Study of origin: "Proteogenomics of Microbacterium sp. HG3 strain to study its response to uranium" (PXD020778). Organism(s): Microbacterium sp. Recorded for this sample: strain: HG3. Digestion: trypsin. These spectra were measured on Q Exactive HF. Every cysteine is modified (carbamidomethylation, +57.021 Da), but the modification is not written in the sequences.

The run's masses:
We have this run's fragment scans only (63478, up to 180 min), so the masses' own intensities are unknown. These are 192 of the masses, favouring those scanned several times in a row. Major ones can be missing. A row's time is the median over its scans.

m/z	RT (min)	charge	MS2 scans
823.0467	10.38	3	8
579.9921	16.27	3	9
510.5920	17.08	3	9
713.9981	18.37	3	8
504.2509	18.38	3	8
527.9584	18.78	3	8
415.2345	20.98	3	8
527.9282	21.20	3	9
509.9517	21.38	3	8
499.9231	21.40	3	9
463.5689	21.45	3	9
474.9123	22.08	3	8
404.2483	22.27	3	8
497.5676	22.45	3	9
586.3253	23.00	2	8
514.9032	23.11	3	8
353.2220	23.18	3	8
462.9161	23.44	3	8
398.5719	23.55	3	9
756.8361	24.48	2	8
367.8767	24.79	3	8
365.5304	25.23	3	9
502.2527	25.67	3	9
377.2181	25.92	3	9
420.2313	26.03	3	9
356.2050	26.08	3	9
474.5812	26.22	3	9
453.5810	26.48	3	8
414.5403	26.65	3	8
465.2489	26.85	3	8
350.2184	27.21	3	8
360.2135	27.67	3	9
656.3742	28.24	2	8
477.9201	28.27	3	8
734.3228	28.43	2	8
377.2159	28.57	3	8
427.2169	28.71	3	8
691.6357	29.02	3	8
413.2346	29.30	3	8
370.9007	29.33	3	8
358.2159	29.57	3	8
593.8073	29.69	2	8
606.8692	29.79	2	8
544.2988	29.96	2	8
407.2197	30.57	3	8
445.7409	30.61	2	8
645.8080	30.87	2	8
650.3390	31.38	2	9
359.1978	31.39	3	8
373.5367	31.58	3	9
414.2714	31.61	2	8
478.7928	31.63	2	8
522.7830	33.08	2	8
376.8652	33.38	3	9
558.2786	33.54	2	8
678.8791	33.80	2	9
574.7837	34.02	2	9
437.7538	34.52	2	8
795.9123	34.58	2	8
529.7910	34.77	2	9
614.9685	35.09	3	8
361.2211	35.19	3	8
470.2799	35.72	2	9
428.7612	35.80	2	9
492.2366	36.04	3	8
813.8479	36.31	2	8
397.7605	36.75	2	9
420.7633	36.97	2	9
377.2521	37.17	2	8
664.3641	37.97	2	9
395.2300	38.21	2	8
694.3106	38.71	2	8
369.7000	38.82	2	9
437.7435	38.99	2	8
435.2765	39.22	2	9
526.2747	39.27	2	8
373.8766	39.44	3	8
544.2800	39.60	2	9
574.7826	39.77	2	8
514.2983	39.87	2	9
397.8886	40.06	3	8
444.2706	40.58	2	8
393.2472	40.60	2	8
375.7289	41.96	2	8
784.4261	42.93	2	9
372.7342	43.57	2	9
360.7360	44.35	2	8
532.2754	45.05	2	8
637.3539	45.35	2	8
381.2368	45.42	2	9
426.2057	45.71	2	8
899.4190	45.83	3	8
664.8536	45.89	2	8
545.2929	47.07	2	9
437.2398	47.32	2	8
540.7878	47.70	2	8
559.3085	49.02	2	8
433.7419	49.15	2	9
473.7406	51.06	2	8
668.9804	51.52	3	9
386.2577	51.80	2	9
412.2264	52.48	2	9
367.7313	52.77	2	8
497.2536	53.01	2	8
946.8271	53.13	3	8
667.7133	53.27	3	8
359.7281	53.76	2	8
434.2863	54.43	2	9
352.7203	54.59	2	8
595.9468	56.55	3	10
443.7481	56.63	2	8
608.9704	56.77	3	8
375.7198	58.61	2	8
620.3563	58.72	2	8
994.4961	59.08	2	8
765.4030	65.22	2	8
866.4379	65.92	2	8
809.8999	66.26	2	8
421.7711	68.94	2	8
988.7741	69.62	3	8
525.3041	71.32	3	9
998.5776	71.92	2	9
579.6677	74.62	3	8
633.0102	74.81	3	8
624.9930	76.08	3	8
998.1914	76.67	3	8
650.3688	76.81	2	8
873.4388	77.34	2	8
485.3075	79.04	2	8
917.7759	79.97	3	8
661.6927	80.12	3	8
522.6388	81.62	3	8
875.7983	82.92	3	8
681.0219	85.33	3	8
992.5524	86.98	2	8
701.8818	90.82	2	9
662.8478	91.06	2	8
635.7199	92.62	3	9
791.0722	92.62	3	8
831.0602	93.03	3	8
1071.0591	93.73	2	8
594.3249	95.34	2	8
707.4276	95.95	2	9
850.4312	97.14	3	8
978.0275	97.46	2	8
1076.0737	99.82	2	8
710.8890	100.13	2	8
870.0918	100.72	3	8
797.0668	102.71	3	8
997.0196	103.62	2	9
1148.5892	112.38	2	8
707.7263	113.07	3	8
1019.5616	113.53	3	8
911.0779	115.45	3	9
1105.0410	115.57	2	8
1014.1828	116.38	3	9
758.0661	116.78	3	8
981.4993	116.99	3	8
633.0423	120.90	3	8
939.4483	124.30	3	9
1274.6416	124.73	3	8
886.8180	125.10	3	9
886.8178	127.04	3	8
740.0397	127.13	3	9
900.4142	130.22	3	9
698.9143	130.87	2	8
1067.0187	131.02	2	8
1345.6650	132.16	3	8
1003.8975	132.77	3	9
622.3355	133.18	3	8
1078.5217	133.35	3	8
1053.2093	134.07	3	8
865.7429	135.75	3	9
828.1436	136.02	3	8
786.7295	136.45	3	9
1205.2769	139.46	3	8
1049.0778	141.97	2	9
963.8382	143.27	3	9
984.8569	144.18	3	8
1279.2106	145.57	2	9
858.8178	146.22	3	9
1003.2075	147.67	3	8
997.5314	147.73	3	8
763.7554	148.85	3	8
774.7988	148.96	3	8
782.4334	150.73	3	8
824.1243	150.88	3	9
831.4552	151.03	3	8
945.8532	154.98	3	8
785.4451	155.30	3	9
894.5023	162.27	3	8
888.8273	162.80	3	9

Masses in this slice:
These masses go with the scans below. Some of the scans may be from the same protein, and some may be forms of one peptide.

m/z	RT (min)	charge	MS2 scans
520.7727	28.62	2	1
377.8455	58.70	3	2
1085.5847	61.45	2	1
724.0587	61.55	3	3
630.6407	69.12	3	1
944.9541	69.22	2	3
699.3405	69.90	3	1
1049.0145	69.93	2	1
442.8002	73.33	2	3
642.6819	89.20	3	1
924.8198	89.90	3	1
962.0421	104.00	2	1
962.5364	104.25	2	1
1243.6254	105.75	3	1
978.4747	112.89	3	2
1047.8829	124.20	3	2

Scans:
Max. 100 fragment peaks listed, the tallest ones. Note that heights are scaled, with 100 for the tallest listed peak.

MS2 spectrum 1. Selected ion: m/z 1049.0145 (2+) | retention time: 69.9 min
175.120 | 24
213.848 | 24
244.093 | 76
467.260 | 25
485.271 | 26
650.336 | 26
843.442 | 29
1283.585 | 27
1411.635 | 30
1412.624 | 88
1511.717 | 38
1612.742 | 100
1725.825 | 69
Candidates:
* DQKLTVENSDTAWTN[Deamidated]AFR | 0.45
* DQKLTVEN[Deamidated]SDTAWTNAFR | 0.35
* DQKLTVENSDTAWTNAFR picked at isotope +1 | 0.05
The 1 Da shift has two readings: isotope or deamidation.
Peak identities for the first candidate:
175.120,y1
244.093,b2
467.260,b4-18
485.271,b4
1283.585,y11
1412.624,y12
1511.717,y13
1612.742,y14
1725.825,y15

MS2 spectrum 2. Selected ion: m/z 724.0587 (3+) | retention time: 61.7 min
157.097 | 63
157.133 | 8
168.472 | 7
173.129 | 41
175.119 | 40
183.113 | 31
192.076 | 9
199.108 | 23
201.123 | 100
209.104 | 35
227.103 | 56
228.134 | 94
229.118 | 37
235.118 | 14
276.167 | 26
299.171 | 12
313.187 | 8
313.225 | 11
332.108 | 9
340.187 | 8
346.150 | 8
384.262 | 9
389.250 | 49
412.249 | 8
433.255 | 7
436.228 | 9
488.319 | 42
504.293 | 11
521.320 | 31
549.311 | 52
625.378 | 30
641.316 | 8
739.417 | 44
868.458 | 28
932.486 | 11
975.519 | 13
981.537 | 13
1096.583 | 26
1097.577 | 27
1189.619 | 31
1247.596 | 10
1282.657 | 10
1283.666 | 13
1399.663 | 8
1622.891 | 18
Candidates:
* GVALAHPELSVDLENHVITR | 0.99
Peak identities:
157.097,b2
173.129,int. LS-28
175.119,y1
183.113,int. LS-18
199.108,int. PE-28
201.123,int. LS
209.104,int. AH
227.103,int. PE
228.134,b3
229.118,int. DL
235.118,int. HP
276.167,y2
313.187,y5^2+
340.187,int. PEL
384.262,a5
389.250,y3
412.249,b5
488.319,y4
521.320,a6
549.311,b6
625.378,y5
641.316,int. PELSVD
739.417,y6
868.458,y7
975.519,b10
981.537,y8
1096.583,y9
1097.577,y9 13C
1189.619,b12
1282.657,y11
1283.666,y11 13C

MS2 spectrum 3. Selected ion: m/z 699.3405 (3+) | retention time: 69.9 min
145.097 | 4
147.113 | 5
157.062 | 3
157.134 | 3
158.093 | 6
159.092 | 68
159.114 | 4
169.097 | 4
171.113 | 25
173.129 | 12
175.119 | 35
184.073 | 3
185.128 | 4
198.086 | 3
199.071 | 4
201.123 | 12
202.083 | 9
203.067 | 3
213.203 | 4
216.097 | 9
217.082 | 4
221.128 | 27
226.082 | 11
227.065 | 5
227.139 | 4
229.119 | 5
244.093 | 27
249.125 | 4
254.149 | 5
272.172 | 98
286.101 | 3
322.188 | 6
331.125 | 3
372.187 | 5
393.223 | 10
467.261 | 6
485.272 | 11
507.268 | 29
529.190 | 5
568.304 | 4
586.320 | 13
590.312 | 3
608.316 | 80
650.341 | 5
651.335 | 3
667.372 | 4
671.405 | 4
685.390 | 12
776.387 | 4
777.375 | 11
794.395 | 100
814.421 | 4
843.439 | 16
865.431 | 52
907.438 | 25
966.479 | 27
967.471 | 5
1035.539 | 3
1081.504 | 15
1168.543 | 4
Candidates:
* DQKLTVENSDTAWTNAFR | 0.99
Peak identities:
158.093,y1-17
159.092,imm(W)
173.129,int. TV-28
175.119,y1
184.073,int. NS-18
199.071,int. DT-18
201.123,int. TV
202.083,int. NS
203.067,int. SD
216.097,a2
217.082,int. DT
226.082,b2-18
227.065,b2-17
229.119,int. VE
244.093,b2
322.188,y2
331.125,int. ENS
372.187,b3
393.223,y3
467.261,b4-18
485.272,b4
507.268,y4
568.304,b5-18
586.320,b5
608.316,y5
667.372,b6-18
685.390,b6
776.387,y6-18
777.375,y6-17
794.395,y6
865.431,y7
966.479,y8
1081.504,y9
1168.543,y10

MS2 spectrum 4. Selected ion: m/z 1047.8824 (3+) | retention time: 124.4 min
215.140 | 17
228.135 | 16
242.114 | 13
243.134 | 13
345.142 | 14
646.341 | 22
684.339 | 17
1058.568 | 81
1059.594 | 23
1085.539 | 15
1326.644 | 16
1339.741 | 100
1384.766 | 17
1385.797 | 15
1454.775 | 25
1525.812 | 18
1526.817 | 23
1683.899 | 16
Candidates: not identified

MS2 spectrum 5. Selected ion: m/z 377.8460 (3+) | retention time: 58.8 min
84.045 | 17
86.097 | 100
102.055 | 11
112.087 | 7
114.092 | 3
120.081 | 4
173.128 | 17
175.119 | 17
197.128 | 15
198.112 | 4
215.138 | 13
Candidates:
* TLEDGDQPTR | 0.45
From: VTT domain-containing protein (MTE01_20180, A0A4Y3QN41, Microbacterium testaceum), if the peptide is right
Peak identities:
84.045,imm(E-18)
86.097,imm(L/I)
102.055,imm(E)
112.087,imm(R-17)
175.119,y1
197.128,b2-18
215.138,b2

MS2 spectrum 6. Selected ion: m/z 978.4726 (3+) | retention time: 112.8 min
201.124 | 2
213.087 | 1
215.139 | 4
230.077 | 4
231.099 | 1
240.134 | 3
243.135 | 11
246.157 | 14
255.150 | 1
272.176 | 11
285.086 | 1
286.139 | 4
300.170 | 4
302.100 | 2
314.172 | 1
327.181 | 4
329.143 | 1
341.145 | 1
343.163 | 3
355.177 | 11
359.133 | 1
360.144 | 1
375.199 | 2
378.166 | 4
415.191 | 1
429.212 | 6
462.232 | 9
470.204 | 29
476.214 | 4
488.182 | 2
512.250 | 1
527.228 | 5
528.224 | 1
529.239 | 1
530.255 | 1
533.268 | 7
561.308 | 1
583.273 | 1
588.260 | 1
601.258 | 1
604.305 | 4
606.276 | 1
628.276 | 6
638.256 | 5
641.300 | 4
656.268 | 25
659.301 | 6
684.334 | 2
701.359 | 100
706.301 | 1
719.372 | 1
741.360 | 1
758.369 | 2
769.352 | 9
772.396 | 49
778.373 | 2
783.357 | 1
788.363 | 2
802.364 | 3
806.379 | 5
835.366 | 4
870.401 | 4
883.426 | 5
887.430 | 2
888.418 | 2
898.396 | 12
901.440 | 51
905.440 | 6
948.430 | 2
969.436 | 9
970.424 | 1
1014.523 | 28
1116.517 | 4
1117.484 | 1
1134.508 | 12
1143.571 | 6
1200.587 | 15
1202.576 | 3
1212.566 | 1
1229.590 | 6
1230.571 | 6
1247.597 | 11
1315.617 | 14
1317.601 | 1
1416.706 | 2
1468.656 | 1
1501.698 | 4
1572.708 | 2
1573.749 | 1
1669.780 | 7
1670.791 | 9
Candidates:
* WIETEFVNDIPAWDGELEAPTAAEAR picked at isotope +3 | 0.90
Peak identities:
246.157,y2
272.176,a2
300.170,b2
375.199,y3
429.212,b3
512.250,b4-18
530.255,b4
641.300,b5-18
659.301,b5
758.369,y14^2+
778.373,a6
788.363,b6-18
806.379,b6
887.430,b7-18
905.440,b7
1116.517,b9-18
1117.484,b9-17
1134.508,b9
1229.590,b10-18
1230.571,b10-17
1247.597,b10

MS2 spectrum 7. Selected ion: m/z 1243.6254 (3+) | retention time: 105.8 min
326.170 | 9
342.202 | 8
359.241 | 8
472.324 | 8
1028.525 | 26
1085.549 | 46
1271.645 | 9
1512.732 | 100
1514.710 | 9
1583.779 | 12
Candidates:
* ILDPVEKYWAAEGGPVEQYAPGSWGPASADDLLAR | 0.40
* ILDPVEKYWAAQGGPVEQYAPGSWGPASADDLLAR picked at isotope +1 | 0.15
Different peptides fit this precursor.
Peak identities for the first candidate:
326.170,int. LDP
342.202,b3
359.241,y3
472.324,y4
1028.525,y10
1085.549,y11
1271.645,y12
1512.732,y15
1583.779,y16

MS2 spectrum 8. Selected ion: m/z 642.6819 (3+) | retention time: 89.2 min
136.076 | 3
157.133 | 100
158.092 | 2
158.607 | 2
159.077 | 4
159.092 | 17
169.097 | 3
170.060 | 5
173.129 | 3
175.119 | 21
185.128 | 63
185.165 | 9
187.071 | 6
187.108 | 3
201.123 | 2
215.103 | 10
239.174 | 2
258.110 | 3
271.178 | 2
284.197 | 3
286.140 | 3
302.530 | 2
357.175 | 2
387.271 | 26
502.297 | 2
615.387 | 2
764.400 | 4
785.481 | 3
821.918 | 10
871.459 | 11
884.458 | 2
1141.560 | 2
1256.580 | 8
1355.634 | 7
Candidates:
* ALVDAADAEREGLLDVLR | 0.90
Peak identities:
157.133,a2
158.092,y1-17
159.077,int. DA-28
175.119,y1
185.128,b2
187.071,int. DA
187.108,int. VD-28
215.103,int. VD
258.110,int. DAA
271.178,y2-17
284.197,b3
286.140,int. VDA
357.175,int. VDAA
387.271,y3
502.297,y4
615.387,y5
764.400,y14^2+
785.481,y7
821.918,y15^2+
871.459,y16^2+
1141.560,b11

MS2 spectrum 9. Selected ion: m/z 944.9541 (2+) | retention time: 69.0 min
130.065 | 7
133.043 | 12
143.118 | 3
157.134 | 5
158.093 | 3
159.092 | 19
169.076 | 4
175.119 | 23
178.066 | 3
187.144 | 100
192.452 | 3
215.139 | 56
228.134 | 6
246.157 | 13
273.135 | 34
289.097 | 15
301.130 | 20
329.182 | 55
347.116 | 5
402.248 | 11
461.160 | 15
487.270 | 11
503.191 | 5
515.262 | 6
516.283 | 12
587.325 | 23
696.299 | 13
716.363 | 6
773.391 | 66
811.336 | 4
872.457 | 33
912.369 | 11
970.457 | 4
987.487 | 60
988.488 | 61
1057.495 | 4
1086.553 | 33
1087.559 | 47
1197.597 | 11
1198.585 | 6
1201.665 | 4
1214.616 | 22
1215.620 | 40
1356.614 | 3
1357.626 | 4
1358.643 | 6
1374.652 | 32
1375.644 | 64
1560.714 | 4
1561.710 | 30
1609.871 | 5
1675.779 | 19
Candidates:
* TINWCQVDVGEANGGIR | 0.99
Peak identities:
133.043,imm(C(cam))
158.093,y1-17
159.092,imm(W)
175.119,y1
187.144,a2
215.139,b2
228.134,int. IN
273.135,int. NW-28
289.097,int. CQ
301.130,int. NW
329.182,b3
347.116,int. WC
402.248,y4
461.160,int. NWC
487.270,a4
503.191,int. CQVD
515.262,b4
516.283,y5
587.325,y6
716.363,y7
773.391,y8
872.457,y9
970.457,y10-17
987.487,y10
988.488,y10 13C
1086.553,y11
1197.597,y12-17
1214.616,y12
1357.626,y13-17
1374.652,y13
1560.714,y14

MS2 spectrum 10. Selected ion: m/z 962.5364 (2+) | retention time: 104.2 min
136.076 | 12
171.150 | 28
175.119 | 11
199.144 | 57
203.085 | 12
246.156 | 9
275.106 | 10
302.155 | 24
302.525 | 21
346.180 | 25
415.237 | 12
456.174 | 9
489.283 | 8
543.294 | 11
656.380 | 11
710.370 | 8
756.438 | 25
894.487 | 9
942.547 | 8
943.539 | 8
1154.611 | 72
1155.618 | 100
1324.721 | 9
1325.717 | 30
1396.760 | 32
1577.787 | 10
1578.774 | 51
Candidates: none found

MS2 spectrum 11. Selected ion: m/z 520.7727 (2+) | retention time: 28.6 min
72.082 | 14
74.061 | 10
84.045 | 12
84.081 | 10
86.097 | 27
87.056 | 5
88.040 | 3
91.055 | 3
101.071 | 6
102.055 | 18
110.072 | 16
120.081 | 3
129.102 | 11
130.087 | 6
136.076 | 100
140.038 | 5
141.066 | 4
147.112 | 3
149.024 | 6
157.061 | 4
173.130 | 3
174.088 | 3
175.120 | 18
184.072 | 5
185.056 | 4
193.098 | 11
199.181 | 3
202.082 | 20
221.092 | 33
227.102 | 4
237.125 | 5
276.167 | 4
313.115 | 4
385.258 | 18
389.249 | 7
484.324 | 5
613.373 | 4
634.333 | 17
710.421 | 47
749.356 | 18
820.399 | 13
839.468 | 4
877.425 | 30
Candidates:
* NSEPEVPIR | 0.99
From: Multidrug ABC transporter ATPase (NMQ05_13515, A0ACD4B466, Microbacterium maritypicum)
Peak identities:
72.082,imm(V)
84.045,imm(E-18)
86.097,imm(L/I)
87.056,a1
102.055,imm(E)
174.088,a2
175.120,y1
184.072,b2-18
185.056,b2-17
202.082,b2
313.115,b3-18
385.258,y3
484.324,y4
613.373,y5
710.421,y6
839.468,y7
Another precursor seems to contribute: YGADNMITR (2+), giving b2 221.092, y2 276.167, y3 389.249, y5 634.333, y7 820.399, y8 877.425

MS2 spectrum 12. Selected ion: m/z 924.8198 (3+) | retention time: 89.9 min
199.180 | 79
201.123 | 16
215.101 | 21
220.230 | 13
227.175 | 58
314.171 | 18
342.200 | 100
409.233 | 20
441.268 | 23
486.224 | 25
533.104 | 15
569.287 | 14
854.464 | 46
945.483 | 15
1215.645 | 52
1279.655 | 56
Candidates:
* LLDVVTPLTQEHFGPGVDAGLGFPHR | 0.60
Peak identities:
199.180,a2
201.123,int. VT
215.101,int. DV
227.175,b2
314.171,int. DVV
342.200,b3
409.233,y3
441.268,b4
854.464,y8
1279.655,y13

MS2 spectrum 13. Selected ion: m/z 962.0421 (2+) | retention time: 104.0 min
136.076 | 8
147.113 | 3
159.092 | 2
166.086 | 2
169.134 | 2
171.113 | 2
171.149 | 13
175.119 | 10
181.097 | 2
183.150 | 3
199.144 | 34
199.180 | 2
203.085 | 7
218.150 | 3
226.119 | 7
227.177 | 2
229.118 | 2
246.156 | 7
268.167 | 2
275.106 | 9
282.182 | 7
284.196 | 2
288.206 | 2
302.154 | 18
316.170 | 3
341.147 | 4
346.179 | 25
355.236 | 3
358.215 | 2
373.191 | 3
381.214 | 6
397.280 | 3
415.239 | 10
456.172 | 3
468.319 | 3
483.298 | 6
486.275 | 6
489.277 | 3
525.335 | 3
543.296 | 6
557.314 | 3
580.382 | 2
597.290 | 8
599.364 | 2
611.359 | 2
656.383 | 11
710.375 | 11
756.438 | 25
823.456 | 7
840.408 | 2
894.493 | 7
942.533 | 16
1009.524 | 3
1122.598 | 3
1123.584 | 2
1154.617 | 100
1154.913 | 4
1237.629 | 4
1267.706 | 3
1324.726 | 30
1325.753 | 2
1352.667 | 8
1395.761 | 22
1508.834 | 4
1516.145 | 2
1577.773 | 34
Candidates:
* MAVLLAGLPDSVPGITVNR | 0.99
From: Putative beta-ketoadipyl-CoA thiolase (MLI01_12680, A0A4Y4B8Z9, Microbacterium maritypicum)
Peak identities:
171.113,int. AV
175.119,y1
199.180,int. LL-28
203.085,b2
227.177,int. LL
268.167,int. GLP
284.196,int. AVL
302.154,b3
355.236,int. LLAG
397.280,int. AVLL
415.239,b4
489.277,y4
599.364,b6
656.383,b7
756.438,y7
942.533,y9
1154.617,y11
1267.706,y12
1324.726,y13
1395.761,y14
1508.834,y15
Another precursor seems to contribute: VVM[Oxidation]PQDDLDAIISEYAK (2+), giving y1 147.113, b2 199.144, y2 218.150, b3 346.179, y3 381.214, y5 597.290, y6 710.375, y7 823.456, y8 894.493, y9 1009.524, y10 1122.598, y11 1237.629, y12 1352.667, y14 1577.773

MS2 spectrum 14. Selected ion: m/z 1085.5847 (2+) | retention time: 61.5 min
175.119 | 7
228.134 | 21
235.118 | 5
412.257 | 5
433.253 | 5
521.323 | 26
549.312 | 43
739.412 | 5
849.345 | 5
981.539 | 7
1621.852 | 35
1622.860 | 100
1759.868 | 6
Same neutral mass as scan 2, in a different charge state and at about the same time. Shared peaks include that scan's b3, b5, b6, y1, y6 and y8.
Candidates:
* GVALAHPELSVDLENHVITR | 0.90
Peak identities:
175.119,y1
228.134,b3
235.118,int. HP
412.257,b5
521.323,a6
549.312,b6
739.412,y6
981.539,y8
1621.852,y14

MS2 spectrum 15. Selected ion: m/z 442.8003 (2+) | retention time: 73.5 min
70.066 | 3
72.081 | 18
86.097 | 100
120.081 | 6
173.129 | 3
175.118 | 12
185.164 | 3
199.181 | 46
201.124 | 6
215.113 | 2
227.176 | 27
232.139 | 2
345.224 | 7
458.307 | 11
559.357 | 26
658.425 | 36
Candidates:
* LLVTLLGR | 0.90
* LIVTLLGR | 0.05
The sequence fits with Ile and with Leu.
From: Putative beta-ketoadipyl-CoA thiolase (MLI01_12680, A0A4Y4B8Z9, Microbacterium maritypicum)
Peak identities for the first candidate:
72.081,imm(V)
86.097,imm(L/I)
173.129,int. VT-28
175.118,y1
199.181,a2
201.124,int. VT
215.113,y2-17
227.176,b2
232.139,y2
345.224,y3
458.307,y4
559.357,y5
658.425,y6

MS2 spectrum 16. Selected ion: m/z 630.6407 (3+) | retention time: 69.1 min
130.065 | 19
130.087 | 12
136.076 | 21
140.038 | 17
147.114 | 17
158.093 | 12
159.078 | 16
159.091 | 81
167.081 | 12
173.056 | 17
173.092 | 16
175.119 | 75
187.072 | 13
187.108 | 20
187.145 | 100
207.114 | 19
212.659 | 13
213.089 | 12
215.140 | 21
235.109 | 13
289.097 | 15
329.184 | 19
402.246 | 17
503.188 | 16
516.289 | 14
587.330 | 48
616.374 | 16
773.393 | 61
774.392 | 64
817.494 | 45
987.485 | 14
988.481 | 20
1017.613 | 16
Candidates:
* TINWCQVDVGEANGGIR picked at isotope +1 | 0.99
Peak identities:
158.093,y1-17
159.078,int. GE-28
159.091,imm(W)
175.119,y1
187.072,int. GE
187.145,a2
215.140,b2
289.097,int. CQ
329.184,b3
402.246,y4
516.289,y5
587.330,y6
773.393,y8
774.392,y8 13C
987.485,y10
988.481,y10 13C

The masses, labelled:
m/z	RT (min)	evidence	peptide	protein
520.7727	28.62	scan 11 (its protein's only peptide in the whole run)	NSEPEVPIR	Multidrug ABC transporter ATPase (A0ACD4B466) (rests on one peptide)
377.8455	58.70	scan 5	TLEDGDQPTR (only a guess)	VTT domain-containing protein (A0A4Y3QN41), if the peptide is right
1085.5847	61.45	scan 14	GVALAHPELSVDLENHVITR	-
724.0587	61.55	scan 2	GVALAHPELSVDLENHVITR	-
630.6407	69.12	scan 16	TINWCQVDVGEANGGIR picked at isotope +1	-
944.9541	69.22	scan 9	TINWCQVDVGEANGGIR	-
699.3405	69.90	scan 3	DQKLTVENSDTAWTNAFR	-
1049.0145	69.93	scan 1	DQKLTVENSDTAWTN[Deamidated]AFR (uncertain)	-
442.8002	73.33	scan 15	LLVTLLGR	Putative beta-ketoadipyl-CoA thiolase (A0A4Y4B8Z9)
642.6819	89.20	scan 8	ALVDAADAEREGLLDVLR	-
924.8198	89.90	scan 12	LLDVVTPLTQEHFGPGVDAGLGFPHR (uncertain)	-
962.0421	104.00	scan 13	MAVLLAGLPDSVPGITVNR	Putative beta-ketoadipyl-CoA thiolase (A0A4Y4B8Z9)
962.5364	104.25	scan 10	unassigned	-
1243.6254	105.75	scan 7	ILDPVEKYWAAEGGPVEQYAPGSWGPASADDLLAR (only a guess)	-
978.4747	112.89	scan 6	WIETEFVNDIPAWDGELEAPTAAEAR picked at isotope +3	-
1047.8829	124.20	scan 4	unassigned	-

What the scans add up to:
- Scans 13 and 15: 2 peptides of Putative beta-ketoadipyl-CoA thiolase (MLI01_12680, A0A4Y4B8Z9, Microbacterium maritypicum). These scans cover residues 71-89 and 361-368 of its 396 residues.